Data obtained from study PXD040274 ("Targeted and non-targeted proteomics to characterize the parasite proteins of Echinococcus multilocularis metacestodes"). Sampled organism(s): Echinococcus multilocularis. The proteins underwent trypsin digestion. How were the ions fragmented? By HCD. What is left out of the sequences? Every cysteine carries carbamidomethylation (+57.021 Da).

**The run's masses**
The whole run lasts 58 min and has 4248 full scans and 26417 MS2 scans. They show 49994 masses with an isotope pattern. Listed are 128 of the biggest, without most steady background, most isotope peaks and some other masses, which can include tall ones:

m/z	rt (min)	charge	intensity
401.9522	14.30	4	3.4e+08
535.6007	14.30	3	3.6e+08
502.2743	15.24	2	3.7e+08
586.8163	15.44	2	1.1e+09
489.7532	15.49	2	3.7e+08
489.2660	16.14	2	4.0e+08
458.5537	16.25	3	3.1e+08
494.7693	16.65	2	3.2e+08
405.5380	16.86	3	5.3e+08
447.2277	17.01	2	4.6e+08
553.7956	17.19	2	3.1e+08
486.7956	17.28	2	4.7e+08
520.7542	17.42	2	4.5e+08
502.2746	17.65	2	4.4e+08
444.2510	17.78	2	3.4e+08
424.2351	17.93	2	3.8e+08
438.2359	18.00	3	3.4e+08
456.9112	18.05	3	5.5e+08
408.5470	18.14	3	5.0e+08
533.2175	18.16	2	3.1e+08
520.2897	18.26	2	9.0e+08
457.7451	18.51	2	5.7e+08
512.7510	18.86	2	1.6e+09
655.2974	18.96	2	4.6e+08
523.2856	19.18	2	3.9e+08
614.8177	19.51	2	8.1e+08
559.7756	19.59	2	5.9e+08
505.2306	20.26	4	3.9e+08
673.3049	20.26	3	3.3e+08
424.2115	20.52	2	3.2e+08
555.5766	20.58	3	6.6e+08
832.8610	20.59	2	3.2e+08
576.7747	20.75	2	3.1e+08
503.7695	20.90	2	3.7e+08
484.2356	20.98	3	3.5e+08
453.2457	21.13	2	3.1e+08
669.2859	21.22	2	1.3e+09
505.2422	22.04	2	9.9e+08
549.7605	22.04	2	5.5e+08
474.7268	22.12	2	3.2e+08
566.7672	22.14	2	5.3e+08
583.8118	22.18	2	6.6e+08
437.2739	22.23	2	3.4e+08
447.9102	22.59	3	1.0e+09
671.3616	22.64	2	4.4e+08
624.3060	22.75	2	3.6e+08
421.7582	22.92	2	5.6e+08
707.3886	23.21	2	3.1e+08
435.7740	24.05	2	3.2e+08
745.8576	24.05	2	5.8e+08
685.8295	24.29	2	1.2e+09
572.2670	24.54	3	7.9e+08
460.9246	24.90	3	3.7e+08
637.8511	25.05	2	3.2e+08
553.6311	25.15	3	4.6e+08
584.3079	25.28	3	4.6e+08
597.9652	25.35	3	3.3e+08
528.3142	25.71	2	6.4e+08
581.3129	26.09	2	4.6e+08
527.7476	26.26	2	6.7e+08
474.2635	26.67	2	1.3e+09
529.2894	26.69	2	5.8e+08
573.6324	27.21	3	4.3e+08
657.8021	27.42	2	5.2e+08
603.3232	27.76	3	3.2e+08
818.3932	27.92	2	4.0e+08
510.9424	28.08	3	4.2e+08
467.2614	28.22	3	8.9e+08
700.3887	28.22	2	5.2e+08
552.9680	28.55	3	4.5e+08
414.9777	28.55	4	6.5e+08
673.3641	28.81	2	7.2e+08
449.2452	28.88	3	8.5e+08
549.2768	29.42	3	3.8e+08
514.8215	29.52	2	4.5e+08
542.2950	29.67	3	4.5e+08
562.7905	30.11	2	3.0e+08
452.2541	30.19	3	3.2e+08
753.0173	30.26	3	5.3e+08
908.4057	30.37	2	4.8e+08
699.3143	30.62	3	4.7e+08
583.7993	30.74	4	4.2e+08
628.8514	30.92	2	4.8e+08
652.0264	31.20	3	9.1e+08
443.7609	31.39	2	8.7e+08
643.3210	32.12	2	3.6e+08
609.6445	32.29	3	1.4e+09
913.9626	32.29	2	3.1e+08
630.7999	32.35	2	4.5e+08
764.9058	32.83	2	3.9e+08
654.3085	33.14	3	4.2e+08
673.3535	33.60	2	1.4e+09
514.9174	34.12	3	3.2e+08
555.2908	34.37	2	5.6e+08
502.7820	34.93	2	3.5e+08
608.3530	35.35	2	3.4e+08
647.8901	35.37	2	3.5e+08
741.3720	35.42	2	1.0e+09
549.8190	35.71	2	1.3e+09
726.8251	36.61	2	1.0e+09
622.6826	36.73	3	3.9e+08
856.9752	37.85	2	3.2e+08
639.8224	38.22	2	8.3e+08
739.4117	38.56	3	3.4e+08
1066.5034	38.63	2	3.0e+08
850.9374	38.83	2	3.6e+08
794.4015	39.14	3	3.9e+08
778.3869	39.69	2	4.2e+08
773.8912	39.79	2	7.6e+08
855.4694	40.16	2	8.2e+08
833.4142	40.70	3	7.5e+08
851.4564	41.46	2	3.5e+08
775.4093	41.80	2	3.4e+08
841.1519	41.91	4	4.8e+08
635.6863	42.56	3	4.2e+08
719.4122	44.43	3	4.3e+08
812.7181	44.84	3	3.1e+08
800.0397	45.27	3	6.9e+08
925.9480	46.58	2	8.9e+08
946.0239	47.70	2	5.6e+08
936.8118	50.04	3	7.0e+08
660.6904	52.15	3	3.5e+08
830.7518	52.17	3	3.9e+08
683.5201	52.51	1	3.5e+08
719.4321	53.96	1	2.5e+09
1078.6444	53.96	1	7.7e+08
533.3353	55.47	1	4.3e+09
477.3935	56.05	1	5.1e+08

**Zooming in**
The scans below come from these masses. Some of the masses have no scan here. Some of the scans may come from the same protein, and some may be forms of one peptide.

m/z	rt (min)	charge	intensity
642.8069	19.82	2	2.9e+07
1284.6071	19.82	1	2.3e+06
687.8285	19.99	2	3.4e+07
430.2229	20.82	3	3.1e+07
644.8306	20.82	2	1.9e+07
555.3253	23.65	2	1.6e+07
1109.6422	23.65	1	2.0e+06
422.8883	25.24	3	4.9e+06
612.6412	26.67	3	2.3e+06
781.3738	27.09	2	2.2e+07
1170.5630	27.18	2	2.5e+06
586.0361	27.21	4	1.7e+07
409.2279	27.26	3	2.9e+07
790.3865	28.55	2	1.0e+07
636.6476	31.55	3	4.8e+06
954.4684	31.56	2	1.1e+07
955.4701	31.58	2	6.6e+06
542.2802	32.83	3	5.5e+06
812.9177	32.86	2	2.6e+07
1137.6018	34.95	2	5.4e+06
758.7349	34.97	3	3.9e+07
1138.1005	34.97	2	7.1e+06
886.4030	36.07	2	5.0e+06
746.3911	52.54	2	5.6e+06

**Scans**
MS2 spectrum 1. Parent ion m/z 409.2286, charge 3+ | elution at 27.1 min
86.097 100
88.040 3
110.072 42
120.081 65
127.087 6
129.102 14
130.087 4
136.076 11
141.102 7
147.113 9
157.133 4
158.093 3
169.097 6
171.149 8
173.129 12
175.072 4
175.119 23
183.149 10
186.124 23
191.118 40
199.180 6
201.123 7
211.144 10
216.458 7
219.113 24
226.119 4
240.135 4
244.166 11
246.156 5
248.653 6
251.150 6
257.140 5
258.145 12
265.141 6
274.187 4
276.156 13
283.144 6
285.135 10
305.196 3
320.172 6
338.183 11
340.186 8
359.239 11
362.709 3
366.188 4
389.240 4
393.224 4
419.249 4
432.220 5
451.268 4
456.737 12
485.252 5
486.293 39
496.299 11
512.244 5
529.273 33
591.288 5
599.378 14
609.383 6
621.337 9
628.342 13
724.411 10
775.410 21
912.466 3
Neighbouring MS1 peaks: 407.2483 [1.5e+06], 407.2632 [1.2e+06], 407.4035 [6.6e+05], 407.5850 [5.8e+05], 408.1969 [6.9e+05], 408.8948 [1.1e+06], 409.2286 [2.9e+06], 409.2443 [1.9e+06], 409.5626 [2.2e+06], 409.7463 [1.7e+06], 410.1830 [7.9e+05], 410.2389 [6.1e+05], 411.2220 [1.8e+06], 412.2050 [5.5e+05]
Labelled peaks:
| m/z | ion |
|---|---|
| 175.119 | y1 |
| 432.220 | y3 |
| 529.273 | y4 |
| 265.141 | y4²⁺ |
| 628.342 | y5 |
| 775.410 | y6 |
| 912.466 | y7 |
| 456.737 | y7²⁺ |
| 201.123 | b2 |
| 451.268 | b4 |
| 158.093 | y1-NH3 |
| 512.244 | y4-NH3 |
| 173.129 | a2 |
| 226.119 | internal PQ |
| 251.150 | internal IH |
| 257.140 | internal HF-CO |
| 285.135 | internal HF |
| 320.172 | internal SIH-H2O |
| 338.183 | internal SIH |
| 485.252 | internal SIHF |
| 86.097 | L/I immonium |
| 110.072 | H immonium |
| 120.081 | F immonium |
First choice: ISIHFVPQER [near certain, 99%]

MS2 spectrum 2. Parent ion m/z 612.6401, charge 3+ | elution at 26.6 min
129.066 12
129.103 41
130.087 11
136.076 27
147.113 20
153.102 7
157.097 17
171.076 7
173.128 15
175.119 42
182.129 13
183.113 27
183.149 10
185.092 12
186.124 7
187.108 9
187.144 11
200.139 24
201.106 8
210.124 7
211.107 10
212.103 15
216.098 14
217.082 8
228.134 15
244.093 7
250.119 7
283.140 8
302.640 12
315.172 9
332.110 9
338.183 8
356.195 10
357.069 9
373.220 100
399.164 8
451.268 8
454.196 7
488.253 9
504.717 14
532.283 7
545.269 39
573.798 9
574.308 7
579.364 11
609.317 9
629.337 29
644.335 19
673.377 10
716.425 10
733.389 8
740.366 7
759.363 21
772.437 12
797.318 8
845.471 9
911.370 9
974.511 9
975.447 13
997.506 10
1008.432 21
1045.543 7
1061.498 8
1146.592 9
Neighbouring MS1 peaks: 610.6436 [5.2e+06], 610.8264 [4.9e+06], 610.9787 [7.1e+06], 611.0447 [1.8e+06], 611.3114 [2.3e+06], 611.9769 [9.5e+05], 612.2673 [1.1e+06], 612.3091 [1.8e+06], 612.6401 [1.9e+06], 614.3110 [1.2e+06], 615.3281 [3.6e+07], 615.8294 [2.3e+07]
Labelled peaks:
| m/z | ion |
|---|---|
| 175.119 | y1 |
| 373.220 | y3 |
| 545.269 | y5 |
| 644.335 | y6 |
| 759.363 | y7 |
| 975.447 | y9 |
| 185.092 | b2 |
| 772.437 | b7 |
| 356.195 | y3-NH3 |
| 157.097 | a2 |
| 332.110 | internal SED |
First choice: SPFKVNVSSEDVGDPTR picked at isotope +2 [near certain, 99%]
Probably mixed in: QVQDFATAEEHKLYR, charge 3, m/z 612.31; its peaks: b2 228.134, y2 338.183, y3 451.268, y4 579.364, y5 716.425, y7 974.511, y8 1045.543, y9 1146.592

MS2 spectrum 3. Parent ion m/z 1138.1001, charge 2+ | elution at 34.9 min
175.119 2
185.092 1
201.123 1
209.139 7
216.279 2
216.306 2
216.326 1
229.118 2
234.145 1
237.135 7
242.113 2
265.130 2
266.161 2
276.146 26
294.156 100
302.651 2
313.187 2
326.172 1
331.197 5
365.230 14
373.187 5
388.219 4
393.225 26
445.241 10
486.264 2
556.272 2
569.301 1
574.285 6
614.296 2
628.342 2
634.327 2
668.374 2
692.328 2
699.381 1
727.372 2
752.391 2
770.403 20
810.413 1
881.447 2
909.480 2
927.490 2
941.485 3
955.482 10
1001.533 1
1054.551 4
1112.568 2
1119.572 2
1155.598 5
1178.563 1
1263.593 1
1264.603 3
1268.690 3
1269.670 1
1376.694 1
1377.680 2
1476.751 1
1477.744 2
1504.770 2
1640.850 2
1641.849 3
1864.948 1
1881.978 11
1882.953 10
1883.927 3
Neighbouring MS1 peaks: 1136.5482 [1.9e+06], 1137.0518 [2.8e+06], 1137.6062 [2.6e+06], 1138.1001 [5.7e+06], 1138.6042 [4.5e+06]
Labelled peaks:
| m/z | ion |
|---|---|
| 234.145 | y2 |
| 331.197 | y3 |
| 388.219 | y4 |
| 445.241 | y5 |
| 574.285 | y6 |
| 770.403 | y8 |
| 955.482 | y10 |
| 1054.551 | y11 |
| 1155.598 | y12 |
| 1268.690 | y13 |
| 1640.850 | y16 |
| 1881.978 | y19 |
| 941.485 | y19²⁺ |
| 294.156 | b3 |
| 393.225 | b4 |
| 634.327 | b7 |
| 313.187 | y3-H2O |
| 556.272 | y6-H2O |
| 752.391 | y8-H2O |
| 569.301 | y12-H2O²⁺ |
| 1864.948 | y19-NH3 |
| 276.146 | b3-H2O |
| 266.161 | a3 |
| 365.230 | a4 |
| 185.092 | internal SP |
| 201.123 | internal TV |
| 209.139 | internal VH-CO |
| 229.118 | internal VE |
| 237.135 | internal VH |
| 242.113 | internal PGS |
| 326.172 | internal PVE |
| 373.187 | internal PFQ |
| 614.296 | internal PGSPFQ |
| 1641.849 | y16 M+1 |
First choice: GVHVPGSPFQLTVGQPVEGGPSK picked at isotope +1 [near certain, 99%]

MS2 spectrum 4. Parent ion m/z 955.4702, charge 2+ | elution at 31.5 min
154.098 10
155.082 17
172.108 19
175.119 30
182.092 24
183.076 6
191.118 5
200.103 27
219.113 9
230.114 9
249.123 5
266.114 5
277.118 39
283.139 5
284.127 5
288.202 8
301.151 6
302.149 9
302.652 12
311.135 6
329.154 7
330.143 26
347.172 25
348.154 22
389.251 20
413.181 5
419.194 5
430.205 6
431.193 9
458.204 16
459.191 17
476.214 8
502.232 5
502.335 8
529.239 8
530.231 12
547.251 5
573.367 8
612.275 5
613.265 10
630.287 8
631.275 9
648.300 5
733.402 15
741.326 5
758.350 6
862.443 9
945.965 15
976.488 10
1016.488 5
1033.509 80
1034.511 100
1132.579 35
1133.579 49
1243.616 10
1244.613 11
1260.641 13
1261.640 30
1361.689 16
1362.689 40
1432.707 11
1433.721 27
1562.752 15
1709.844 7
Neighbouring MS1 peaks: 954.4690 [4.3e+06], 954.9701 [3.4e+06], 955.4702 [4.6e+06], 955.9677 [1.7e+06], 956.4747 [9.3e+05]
Labelled peaks:
| m/z | ion |
|---|---|
| 175.119 | y1 |
| 288.202 | y2 |
| 389.251 | y3 |
| 502.335 | y4 |
| 573.367 | y5 |
| 733.402 | y6 |
| 862.443 | y7 |
| 976.488 | y8 |
| 1033.509 | y9 |
| 1132.579 | y10 |
| 1260.641 | y11 |
| 1361.689 | y12 |
| 200.103 | b2 |
| 347.172 | b3 |
| 476.214 | b4 |
| 547.251 | b5 |
| 648.300 | b6 |
| 1016.488 | y9-NH3 |
| 1243.616 | y11-NH3 |
| 182.092 | b2-H2O |
| 183.076 | b2-NH3 |
| 330.143 | b3-NH3 |
| 458.204 | b4-H2O |
| 459.191 | b4-NH3 |
| 529.239 | b5-H2O |
| 630.287 | b6-H2O |
| 631.275 | b6-NH3 |
| 758.350 | b7-H2O |
| 172.108 | a2 |
| 191.118 | internal AF-CO |
| 219.113 | internal AF |
| 230.114 | internal TQ |
| 249.123 | internal FE-CO |
| 277.118 | internal FE |
| 283.139 | internal ATQ-H2O |
| 301.151 | internal ATQ |
| 348.154 | internal AFE |
| 419.194 | internal AFEA |
| 1034.511 | y9 M+1 |
| 1133.579 | y10 M+1 |
| 1244.613 | y11-NH3 M+1 |
| 1261.640 | y11 M+1 |
| 1362.689 | y12 M+1 |
First choice: QAFEATQVGNECALTIR picked at isotope +2 [near certain, 99%]

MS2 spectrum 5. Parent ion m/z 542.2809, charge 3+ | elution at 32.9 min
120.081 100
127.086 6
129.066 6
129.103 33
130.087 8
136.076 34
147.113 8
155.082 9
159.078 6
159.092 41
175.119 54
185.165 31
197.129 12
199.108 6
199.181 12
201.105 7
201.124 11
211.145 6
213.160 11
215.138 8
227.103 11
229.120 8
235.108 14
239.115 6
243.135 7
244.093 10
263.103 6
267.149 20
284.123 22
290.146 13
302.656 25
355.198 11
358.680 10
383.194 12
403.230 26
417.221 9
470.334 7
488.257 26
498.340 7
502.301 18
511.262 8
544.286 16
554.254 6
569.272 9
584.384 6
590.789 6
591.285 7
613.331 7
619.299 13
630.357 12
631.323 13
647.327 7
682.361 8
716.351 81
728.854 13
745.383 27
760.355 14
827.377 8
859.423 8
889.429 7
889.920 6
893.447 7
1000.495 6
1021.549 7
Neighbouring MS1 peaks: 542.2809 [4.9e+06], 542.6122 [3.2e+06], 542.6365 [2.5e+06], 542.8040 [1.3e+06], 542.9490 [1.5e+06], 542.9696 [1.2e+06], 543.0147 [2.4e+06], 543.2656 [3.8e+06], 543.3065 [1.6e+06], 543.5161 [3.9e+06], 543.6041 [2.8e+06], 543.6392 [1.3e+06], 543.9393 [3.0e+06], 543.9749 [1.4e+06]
Labelled peaks:
| m/z | ion |
|---|---|
| 175.119 | y1 |
| 417.221 | y3 |
| 488.257 | y4 |
| 619.299 | y5 |
| 716.351 | y6 |
| 358.680 | y6²⁺ |
| 1000.495 | y9 |
| 213.160 | b2 |
| 682.361 | b6 |
| 827.377 | y7-NH3 |
| 185.165 | a2 |
| 284.123 | internal PEG |
| 383.194 | internal PEGV |
| 159.092 | W immonium |
First choice: VIWPEGVQPMANQR [near certain, 99%]

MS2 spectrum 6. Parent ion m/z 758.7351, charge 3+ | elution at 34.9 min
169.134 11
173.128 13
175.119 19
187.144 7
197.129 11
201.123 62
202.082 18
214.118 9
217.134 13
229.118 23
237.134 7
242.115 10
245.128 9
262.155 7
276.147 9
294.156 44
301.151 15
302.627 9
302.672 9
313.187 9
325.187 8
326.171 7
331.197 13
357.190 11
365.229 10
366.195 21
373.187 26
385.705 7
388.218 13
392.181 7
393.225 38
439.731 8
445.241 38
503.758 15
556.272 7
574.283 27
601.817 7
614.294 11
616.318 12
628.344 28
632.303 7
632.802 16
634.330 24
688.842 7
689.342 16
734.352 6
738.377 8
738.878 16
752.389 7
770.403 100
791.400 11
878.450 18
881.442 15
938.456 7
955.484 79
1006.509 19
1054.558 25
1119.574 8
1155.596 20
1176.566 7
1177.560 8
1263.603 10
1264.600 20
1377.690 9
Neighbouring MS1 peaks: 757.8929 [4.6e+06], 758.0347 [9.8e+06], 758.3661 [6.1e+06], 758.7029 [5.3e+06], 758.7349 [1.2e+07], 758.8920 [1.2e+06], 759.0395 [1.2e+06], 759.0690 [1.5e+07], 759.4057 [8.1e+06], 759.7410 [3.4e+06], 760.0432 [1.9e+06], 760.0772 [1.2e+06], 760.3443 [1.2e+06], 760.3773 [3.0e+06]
Labelled peaks:
| m/z | ion |
|---|---|
| 331.197 | y3 |
| 388.218 | y4 |
| 445.241 | y5 |
| 574.283 | y6 |
| 770.403 | y8 |
| 385.705 | y8²⁺ |
| 955.484 | y10 |
| 1054.558 | y11 |
| 1155.596 | y12 |
| 294.156 | b3 |
| 393.225 | b4 |
| 634.330 | b7 |
| 366.195 | b8²⁺ |
| 878.450 | b9 |
| 439.731 | b9²⁺ |
| 1006.509 | b10 |
| 503.758 | b10²⁺ |
| 313.187 | y3-H2O |
| 214.118 | y5-H2O²⁺ |
| 556.272 | y6-H2O |
| 752.389 | y8-H2O |
| 881.442 | y9-NH3 |
| 938.456 | y10-NH3 |
| 276.147 | b3-H2O |
| 616.318 | b7-H2O |
| 357.190 | b8-H2O²⁺ |
| 601.817 | b12-H2O²⁺ |
| 365.229 | a4 |
| 169.134 | internal VP-CO |
| 173.128 | internal TV-CO |
| 197.129 | internal VP |
| 201.123 | internal TV |
| 217.134 | internal PF-CO |
| 229.118 | internal VE |
| 237.134 | internal VH |
| 242.115 | internal PGS |
| 245.128 | internal PF |
| 325.187 | internal QPV |
| 326.171 | internal PVE |
| 373.187 | internal PFQ |
| 614.294 | internal PGSPFQ |
First choice: GVHVPGSPFQLTVGQPVEGGPSK [near certain, 99%]

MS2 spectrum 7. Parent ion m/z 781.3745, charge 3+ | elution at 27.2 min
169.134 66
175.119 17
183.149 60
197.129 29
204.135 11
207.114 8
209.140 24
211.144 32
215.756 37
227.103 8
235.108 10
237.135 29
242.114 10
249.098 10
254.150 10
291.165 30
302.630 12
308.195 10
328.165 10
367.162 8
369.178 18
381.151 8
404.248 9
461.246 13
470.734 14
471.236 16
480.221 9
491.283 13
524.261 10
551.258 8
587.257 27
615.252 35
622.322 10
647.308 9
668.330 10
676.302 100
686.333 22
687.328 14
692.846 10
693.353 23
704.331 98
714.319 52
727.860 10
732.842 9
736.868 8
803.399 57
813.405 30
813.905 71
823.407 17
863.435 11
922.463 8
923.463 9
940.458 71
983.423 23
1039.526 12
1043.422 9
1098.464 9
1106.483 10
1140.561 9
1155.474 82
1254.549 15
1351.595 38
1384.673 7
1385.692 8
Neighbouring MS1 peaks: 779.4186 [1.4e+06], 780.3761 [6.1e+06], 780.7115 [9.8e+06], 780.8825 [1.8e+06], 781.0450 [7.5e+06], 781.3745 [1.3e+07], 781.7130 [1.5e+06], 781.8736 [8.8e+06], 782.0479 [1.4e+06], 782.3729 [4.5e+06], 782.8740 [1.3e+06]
Labelled peaks:
| m/z | ion |
|---|---|
| 175.119 | y1 |
| 461.246 | y4 |
| 647.308 | y6 |
| 704.331 | y7 |
| 803.399 | y8 |
| 940.458 | y9 |
| 470.734 | y9²⁺ |
| 1039.526 | y10 |
| 692.846 | y13²⁺ |
| 813.405 | y16²⁺ |
| 235.108 | b2 |
| 615.252 | b5 |
| 714.319 | b6 |
| 727.860 | y14-NH3²⁺ |
| 207.114 | a2 |
| 587.257 | a5 |
| 242.114 | internal PGS |
| 254.150 | internal VPG |
| 381.151 | internal DQH |
| 480.221 | internal DQHV |
| 471.236 | y9²⁺ M+1 |
| 693.353 | y13²⁺ M+1 |
| 813.905 | y16²⁺ M+1 |
First choice: YADQHVPGSPFTVHVGGEASQR picked at isotope +3 [very likely, 90%]

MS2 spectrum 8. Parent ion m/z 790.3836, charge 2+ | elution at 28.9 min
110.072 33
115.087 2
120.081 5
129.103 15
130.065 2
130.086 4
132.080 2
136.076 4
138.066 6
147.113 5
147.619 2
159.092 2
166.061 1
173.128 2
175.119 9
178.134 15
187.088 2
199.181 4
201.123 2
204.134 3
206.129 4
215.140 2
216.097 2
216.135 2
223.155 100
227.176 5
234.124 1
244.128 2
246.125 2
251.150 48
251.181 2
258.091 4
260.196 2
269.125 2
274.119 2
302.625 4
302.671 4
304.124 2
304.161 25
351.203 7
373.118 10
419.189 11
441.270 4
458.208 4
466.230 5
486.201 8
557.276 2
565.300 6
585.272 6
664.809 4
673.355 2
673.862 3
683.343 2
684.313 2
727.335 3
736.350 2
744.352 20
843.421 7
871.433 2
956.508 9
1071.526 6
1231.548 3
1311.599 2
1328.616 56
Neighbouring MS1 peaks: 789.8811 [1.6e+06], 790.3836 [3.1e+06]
Labelled peaks:
| m/z | ion |
|---|---|
| 175.119 | y1 |
| 304.161 | y2 |
| 419.189 | y3 |
| 744.352 | y6 |
| 843.421 | y7 |
| 956.508 | y8 |
| 1071.526 | y9 |
| 1328.616 | y11 |
| 664.809 | y11²⁺ |
| 251.150 | b2 |
| 736.350 | b6 |
| 1311.599 | y11-NH3 |
| 223.155 | a2 |
| 258.091 | internal PC |
| 373.118 | internal PCD |
| 486.201 | internal IPCD |
| 585.272 | internal PCDIV |
| 110.072 | H immonium |
First choice: HIPCDIVPIDDER picked at isotope +1 [near certain, 99%]

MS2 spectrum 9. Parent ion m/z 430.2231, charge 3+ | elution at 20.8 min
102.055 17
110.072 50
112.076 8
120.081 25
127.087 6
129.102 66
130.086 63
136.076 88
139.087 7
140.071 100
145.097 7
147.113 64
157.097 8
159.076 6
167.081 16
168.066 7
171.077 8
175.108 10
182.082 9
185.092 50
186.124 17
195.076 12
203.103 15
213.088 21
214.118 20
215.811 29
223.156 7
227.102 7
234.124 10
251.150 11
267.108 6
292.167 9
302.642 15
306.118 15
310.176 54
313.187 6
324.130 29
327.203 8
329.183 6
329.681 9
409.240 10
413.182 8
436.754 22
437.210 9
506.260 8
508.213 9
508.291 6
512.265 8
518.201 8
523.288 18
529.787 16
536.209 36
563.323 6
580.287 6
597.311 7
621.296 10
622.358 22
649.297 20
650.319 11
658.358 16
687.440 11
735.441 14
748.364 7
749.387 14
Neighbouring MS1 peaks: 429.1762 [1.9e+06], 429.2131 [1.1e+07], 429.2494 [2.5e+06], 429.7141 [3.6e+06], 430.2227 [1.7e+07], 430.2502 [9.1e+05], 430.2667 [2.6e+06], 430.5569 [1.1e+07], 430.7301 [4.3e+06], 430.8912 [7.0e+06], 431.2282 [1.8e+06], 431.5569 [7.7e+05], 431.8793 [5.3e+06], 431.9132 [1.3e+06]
Labelled peaks:
| m/z | ion |
|---|---|
| 147.113 | y1 |
| 310.176 | y2 |
| 523.288 | y4 |
| 622.358 | y5 |
| 735.441 | y6 |
| 436.754 | y7²⁺ |
| 529.787 | y9²⁺ |
| 129.102 | y1-H2O |
| 130.086 | y1-NH3 |
| 292.167 | y2-H2O |
| 506.260 | y4-NH3 |
| 213.088 | b2-H2O |
| 536.209 | b5-H2O |
| 649.297 | b6-H2O |
| 748.364 | b7-H2O |
| 102.055 | a1 |
| 203.103 | a2 |
| 159.076 | internal TG |
| 186.124 | internal VN-CO |
| 214.118 | internal VN |
| 223.156 | internal HL-CO |
| 251.150 | internal HL |
| 267.108 | internal EH |
| 306.118 | internal GEH-H2O |
| 313.187 | internal VNV |
| 324.130 | internal GEH |
| 327.203 | internal LVN |
| 110.072 | H immonium |
| 136.076 | Y immonium |
First choice: ETGEHLVNVYK [near certain, 99%]

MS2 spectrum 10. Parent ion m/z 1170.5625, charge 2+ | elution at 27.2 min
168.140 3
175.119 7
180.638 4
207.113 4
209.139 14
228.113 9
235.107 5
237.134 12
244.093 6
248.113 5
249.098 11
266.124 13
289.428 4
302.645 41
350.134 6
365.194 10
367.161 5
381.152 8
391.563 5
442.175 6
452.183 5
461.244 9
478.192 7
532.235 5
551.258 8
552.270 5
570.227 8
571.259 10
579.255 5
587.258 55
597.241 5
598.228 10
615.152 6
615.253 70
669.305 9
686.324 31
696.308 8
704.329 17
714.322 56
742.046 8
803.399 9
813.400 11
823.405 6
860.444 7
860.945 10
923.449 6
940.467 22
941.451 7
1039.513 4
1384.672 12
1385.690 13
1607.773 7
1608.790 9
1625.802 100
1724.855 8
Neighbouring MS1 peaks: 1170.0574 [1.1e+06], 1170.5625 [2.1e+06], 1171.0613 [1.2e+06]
Labelled peaks:
| m/z | ion |
|---|---|
| 175.119 | y1 |
| 461.244 | y4 |
| 704.329 | y7 |
| 803.399 | y8 |
| 940.467 | y9 |
| 1039.513 | y10 |
| 1384.672 | y13 |
| 1625.802 | y16 |
| 813.400 | y16²⁺ |
| 1724.855 | y17 |
| 235.107 | b2 |
| 350.134 | b3 |
| 478.192 | b4 |
| 615.253 | b5 |
| 714.322 | b6 |
| 686.324 | y7-H2O |
| 1607.773 | y16-H2O |
| 1608.790 | y16-NH3 |
| 597.241 | b5-H2O |
| 598.228 | b5-NH3 |
| 696.308 | b6-H2O |
| 207.113 | a2 |
| 587.258 | a5 |
| 209.139 | internal HV-CO |
| 237.134 | internal HV |
| 244.093 | internal DQ |
| 266.124 | internal QH |
| 365.194 | internal QHV |
| 381.152 | internal DQH |
First choice: YADQHVPGSPFTVHVGGEASQR picked at isotope +1 [near certain, 99%]

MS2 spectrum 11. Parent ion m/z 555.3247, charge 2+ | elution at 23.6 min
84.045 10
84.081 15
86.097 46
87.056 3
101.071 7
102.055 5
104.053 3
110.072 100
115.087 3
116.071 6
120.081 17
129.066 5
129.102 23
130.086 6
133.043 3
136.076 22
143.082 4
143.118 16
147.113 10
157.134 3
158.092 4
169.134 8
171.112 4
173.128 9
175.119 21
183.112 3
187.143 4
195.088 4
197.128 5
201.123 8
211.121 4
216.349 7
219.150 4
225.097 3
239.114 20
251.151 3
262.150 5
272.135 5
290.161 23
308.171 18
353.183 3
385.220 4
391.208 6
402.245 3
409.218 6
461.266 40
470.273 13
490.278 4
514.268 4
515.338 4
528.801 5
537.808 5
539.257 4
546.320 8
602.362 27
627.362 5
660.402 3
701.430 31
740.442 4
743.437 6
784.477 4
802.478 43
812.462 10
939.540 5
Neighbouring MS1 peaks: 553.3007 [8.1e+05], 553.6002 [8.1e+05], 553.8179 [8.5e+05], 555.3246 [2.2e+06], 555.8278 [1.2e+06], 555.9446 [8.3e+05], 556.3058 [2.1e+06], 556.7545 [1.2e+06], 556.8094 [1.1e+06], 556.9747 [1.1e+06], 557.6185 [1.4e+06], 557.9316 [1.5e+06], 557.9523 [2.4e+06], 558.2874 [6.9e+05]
Labelled peaks:
| m/z | ion |
|---|---|
| 175.119 | y1 |
| 402.245 | y3 |
| 602.362 | y5 |
| 701.430 | y6 |
| 802.478 | y7 |
| 939.540 | y8 |
| 470.273 | y8²⁺ |
| 171.112 | b2 |
| 308.171 | b3 |
| 409.218 | b4 |
| 158.092 | y1-NH3 |
| 272.135 | y2-NH3 |
| 385.220 | y3-NH3 |
| 461.266 | y8-H2O²⁺ |
| 290.161 | b3-H2O |
| 391.208 | b4-H2O |
| 490.278 | b5-H2O |
| 143.118 | a2 |
| 546.320 | precursor-H2O²⁺ |
| 173.128 | internal TV-CO |
| 183.112 | internal TV-H2O |
| 201.123 | internal TV |
| 211.121 | internal HT-CO |
| 239.114 | internal HT |
| 251.151 | internal IH |
| 86.097 | L/I immonium |
| 87.056 | N immonium |
| 110.072 | H immonium |
First choice: GIHTVSILNR [near certain, 99%]

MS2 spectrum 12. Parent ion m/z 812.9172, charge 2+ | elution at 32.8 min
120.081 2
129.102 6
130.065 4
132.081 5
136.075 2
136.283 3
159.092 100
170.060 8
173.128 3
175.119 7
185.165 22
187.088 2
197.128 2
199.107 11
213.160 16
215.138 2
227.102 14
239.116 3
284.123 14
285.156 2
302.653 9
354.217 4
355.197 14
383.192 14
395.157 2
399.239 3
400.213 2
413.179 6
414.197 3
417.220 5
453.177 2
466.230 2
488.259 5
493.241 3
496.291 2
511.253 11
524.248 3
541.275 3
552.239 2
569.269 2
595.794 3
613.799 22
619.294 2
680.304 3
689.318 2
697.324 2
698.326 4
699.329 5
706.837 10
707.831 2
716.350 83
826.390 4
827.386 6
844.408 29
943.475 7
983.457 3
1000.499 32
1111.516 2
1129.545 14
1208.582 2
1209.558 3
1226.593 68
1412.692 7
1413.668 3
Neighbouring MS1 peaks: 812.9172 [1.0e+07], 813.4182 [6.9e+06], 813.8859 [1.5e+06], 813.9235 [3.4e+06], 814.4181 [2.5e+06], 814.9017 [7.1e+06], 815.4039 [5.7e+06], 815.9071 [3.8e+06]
The same neutral mass as scan 5, in a different charge state and at about the same time. Recurring here: scan 5's b2, y1, y3, y4, y5, y6 and y9.
Labelled peaks:
| m/z | ion |
|---|---|
| 175.119 | y1 |
| 417.220 | y3 |
| 488.259 | y4 |
| 619.294 | y5 |
| 716.350 | y6 |
| 844.408 | y7 |
| 943.475 | y8 |
| 1000.499 | y9 |
| 1129.545 | y10 |
| 1226.593 | y11 |
| 613.799 | y11²⁺ |
| 706.837 | y12²⁺ |
| 213.160 | b2 |
| 399.239 | b3 |
| 496.291 | b4 |
| 699.329 | y6-NH3 |
| 827.386 | y7-NH3 |
| 414.197 | y7-NH3²⁺ |
| 1208.582 | y11-H2O |
| 1209.558 | y11-NH3 |
| 698.326 | y12-NH3²⁺ |
| 185.165 | a2 |
| 199.107 | internal PE-CO |
| 227.102 | internal PE |
| 284.123 | internal PEG |
| 285.156 | internal GVQ |
| 383.192 | internal PEGV |
| 413.179 | internal WPE |
| 511.253 | internal PEGVQ |
| 159.092 | W immonium |
First choice: VIWPEGVQPMANQR [near certain, 99%]

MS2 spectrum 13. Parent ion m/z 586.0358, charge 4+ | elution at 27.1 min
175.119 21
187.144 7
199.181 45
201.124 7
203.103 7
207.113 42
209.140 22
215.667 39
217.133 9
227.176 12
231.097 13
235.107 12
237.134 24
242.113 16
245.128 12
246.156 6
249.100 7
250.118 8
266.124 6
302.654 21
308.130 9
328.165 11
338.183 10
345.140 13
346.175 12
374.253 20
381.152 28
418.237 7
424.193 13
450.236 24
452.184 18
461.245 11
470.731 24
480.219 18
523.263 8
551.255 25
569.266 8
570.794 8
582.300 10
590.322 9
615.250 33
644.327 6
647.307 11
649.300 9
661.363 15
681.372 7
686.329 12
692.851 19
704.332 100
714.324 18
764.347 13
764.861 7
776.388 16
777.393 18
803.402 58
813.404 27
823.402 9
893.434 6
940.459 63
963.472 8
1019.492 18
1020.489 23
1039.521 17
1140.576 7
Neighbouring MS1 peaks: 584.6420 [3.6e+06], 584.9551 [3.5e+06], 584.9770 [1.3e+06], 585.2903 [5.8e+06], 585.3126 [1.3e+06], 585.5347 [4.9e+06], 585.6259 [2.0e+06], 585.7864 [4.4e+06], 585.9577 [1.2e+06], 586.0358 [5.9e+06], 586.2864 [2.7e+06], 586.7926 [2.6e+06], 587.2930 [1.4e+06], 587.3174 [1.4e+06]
Labelled peaks:
| m/z | ion |
|---|---|
| 175.119 | y1 |
| 461.245 | y4 |
| 647.307 | y6 |
| 704.332 | y7 |
| 803.402 | y8 |
| 940.459 | y9 |
| 470.731 | y9²⁺ |
| 1039.521 | y10 |
| 1140.576 | y11 |
| 570.794 | y11²⁺ |
| 644.327 | y12²⁺ |
| 692.851 | y13²⁺ |
| 813.404 | y16²⁺ |
| 235.107 | b2 |
| 615.250 | b5 |
| 308.130 | b5²⁺ |
| 714.324 | b6 |
| 686.329 | y7-H2O |
| 207.113 | a2 |
| 201.124 | internal TV |
| 209.140 | internal HV-CO |
| 217.133 | internal PF-CO |
| 237.134 | internal HV |
| 242.113 | internal PGS |
| 245.128 | internal PF |
| 266.124 | internal QH |
| 328.165 | internal PFT-H2O |
| 338.183 | internal TVH |
| 345.140 | internal GEAS |
| 346.175 | internal PFT |
| 381.152 | internal DQH |
| 480.219 | internal DQHV |
| 582.300 | internal PFTVH |
| 681.372 | internal PFTVHV |
First choice: YADQHVPGSPFTVHVGGEASQR picked at isotope +2 [near certain, 99%]

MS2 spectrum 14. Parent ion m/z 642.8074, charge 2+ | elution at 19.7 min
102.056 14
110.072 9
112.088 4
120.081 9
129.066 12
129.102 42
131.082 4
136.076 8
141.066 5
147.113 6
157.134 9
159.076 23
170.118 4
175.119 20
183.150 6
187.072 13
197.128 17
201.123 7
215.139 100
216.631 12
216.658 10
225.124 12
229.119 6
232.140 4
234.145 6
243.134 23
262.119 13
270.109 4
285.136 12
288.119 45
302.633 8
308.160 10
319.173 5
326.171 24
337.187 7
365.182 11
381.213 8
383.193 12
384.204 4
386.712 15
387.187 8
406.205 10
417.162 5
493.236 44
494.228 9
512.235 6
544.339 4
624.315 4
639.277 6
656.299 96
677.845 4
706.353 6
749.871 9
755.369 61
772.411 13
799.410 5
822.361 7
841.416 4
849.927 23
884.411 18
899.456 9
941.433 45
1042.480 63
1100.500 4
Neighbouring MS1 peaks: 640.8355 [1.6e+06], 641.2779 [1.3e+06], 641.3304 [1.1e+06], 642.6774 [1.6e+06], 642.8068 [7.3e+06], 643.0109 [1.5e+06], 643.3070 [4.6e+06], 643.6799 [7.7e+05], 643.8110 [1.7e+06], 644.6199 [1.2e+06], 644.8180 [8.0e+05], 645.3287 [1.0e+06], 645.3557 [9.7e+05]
Labelled peaks:
| m/z | ion |
|---|---|
| 175.119 | y1 |
| 232.140 | y2 |
| 319.173 | y3 |
| 406.205 | y4 |
| 493.236 | y5 |
| 656.299 | y6 |
| 755.369 | y7 |
| 884.411 | y8 |
| 941.433 | y9 |
| 1042.480 | y10 |
| 243.134 | b2 |
| 639.277 | y6-NH3 |
| 225.124 | b2-H2O |
| 326.171 | b3-H2O |
| 383.193 | b4-H2O |
| 512.235 | b5-H2O |
| 102.056 | a1 |
| 215.139 | a2 |
| 131.082 | internal TG-CO |
| 141.066 | internal TG-H2O |
| 159.076 | internal TG |
| 187.072 | internal GE |
| 201.123 | internal EV-CO |
| 229.119 | internal EV |
| 270.109 | internal TGE-H2O |
| 288.119 | internal TGE |
| 387.187 | internal TGEV |
| 112.088 | R-NH3 immonium |
| 136.076 | Y immonium |
First choice: EITGEVYSSSGR [near certain, 99%]

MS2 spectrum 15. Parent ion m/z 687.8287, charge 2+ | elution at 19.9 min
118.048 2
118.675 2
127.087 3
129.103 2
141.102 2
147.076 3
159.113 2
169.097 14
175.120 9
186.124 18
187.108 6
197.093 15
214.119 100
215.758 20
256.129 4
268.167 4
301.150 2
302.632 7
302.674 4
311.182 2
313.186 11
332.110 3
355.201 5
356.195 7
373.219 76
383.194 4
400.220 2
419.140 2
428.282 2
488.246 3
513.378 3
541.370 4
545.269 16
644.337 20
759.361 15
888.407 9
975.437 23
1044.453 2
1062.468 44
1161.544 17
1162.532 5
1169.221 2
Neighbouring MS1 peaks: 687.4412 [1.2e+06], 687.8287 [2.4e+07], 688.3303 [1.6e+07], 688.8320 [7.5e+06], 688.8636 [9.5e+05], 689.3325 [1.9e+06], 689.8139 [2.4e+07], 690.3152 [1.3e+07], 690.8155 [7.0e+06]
Labelled peaks:
| m/z | ion |
|---|---|
| 175.120 | y1 |
| 373.219 | y3 |
| 488.246 | y4 |
| 545.269 | y5 |
| 644.337 | y6 |
| 759.361 | y7 |
| 888.407 | y8 |
| 975.437 | y9 |
| 1062.468 | y10 |
| 1161.544 | y11 |
| 214.119 | b2 |
| 313.186 | b3 |
| 400.220 | b4 |
| 356.195 | y3-NH3 |
| 1044.453 | y10-H2O |
| 197.093 | b2-NH3 |
| 383.194 | b4-NH3 |
| 186.124 | a2 |
| 159.113 | internal VS-CO |
| 169.097 | internal VS-H2O |
| 187.108 | internal VS |
| 301.150 | internal NVS |
| 332.110 | internal SED |
| 419.140 | internal SSED |
First choice: VNVSSEDVGDPTR [near certain, 99%]

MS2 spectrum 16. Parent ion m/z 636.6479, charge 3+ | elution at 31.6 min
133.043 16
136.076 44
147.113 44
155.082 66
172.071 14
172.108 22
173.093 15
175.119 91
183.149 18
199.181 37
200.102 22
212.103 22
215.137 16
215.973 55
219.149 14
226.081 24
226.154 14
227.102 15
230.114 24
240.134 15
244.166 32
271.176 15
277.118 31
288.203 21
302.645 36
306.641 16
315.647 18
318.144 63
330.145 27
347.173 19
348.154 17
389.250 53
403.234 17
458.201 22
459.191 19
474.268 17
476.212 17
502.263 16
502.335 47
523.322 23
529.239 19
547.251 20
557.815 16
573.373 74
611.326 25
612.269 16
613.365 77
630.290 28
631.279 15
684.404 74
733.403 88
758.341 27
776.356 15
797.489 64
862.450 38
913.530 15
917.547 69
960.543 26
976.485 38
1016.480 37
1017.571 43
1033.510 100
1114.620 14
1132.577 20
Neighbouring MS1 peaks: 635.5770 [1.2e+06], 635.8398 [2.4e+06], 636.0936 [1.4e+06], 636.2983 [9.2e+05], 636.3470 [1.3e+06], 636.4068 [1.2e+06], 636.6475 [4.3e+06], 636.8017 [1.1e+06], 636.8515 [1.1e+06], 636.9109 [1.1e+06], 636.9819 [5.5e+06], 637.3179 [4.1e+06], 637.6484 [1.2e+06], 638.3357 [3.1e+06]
Labelled peaks:
| m/z | ion |
|---|---|
| 175.119 | y1 |
| 288.203 | y2 |
| 389.250 | y3 |
| 502.335 | y4 |
| 573.373 | y5 |
| 733.403 | y6 |
| 862.450 | y7 |
| 976.485 | y8 |
| 1033.510 | y9 |
| 1132.577 | y10 |
| 200.102 | b2 |
| 347.173 | b3 |
| 476.212 | b4 |
| 547.251 | b5 |
| 776.356 | b7 |
| 271.176 | y2-NH3 |
| 1016.480 | y9-NH3 |
| 330.145 | b3-NH3 |
| 458.201 | b4-H2O |
| 459.191 | b4-NH3 |
| 529.239 | b5-H2O |
| 630.290 | b6-H2O |
| 758.341 | b7-H2O |
| 172.108 | a2 |
| 155.082 | internal AT-H2O |
| 172.071 | internal GN |
| 173.093 | internal AT |
| 212.103 | internal TQ-H2O |
| 215.137 | internal LT |
| 230.114 | internal TQ |
| 277.118 | internal FE |
| 348.154 | internal AFE |
| 133.043 | C(cam) immonium |
First choice: QAFEATQVGNECALTIR [near certain, 99%]

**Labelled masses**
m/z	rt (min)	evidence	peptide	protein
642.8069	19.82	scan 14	EITGEVYSSSGR	Filamin (A0A068YFL8)
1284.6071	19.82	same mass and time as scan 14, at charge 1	EITGEVYSSSGR	Filamin (A0A068YFL8)
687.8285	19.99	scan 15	VNVSSEDVGDPTR	Filamin (A0A068YFL8)
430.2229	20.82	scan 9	ETGEHLVNVYK	Filamin (A0A068YFL8)
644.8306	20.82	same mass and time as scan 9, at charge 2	ETGEHLVNVYK	Filamin (A0A068YFL8)
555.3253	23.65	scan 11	GIHTVSILNR	Filamin (A0A068YFL8)
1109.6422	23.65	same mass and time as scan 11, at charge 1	GIHTVSILNR	Filamin (A0A068YFL8)
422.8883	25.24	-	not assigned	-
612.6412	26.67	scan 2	SPFKVNVSSEDVGDPTR picked at isotope +2	Filamin (A0A068YFL8)
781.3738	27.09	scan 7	YADQHVPGSPFTVHVGGEASQR picked at isotope +3	Filamin (A0A068YFL8)
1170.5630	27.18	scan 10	YADQHVPGSPFTVHVGGEASQR picked at isotope +1	Filamin (A0A068YFL8)
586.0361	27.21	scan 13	YADQHVPGSPFTVHVGGEASQR picked at isotope +2	Filamin (A0A068YFL8)
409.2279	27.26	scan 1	ISIHFVPQER	Filamin (A0A068YFL8)
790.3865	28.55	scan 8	HIPCDIVPIDDER picked at isotope +1	Filamin (A0A068YFL8)
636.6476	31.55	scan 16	QAFEATQVGNECALTIR	Filamin (A0A068YFL8)
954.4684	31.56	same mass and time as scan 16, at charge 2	QAFEATQVGNECALTIR	Filamin (A0A068YFL8)
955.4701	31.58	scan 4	QAFEATQVGNECALTIR picked at isotope +2	Filamin (A0A068YFL8)
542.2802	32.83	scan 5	VIWPEGVQPMANQR	Filamin (A0A068YFL8)
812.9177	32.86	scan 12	VIWPEGVQPMANQR	Filamin (A0A068YFL8)
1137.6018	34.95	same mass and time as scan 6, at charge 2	GVHVPGSPFQLTVGQPVEGGPSK	Filamin (A0A068YFL8)
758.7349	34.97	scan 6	GVHVPGSPFQLTVGQPVEGGPSK	Filamin (A0A068YFL8)
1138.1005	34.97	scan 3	GVHVPGSPFQLTVGQPVEGGPSK picked at isotope +1	Filamin (A0A068YFL8)
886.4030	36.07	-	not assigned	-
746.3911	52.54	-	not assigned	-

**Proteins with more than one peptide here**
- Scans 1, 2, 3, 4, 5, 6, 7, 8, 9, 10, 11, 12, 13, 14, 15 and 16: 11 peptides of Filamin (EmuJ_000859700, A0A068YFL8). These scans cover residues 1626-1636, 1644-1660, 1663-1676, 1731-1752, 1762-1778 and 1785-1852 of its 2346 residues.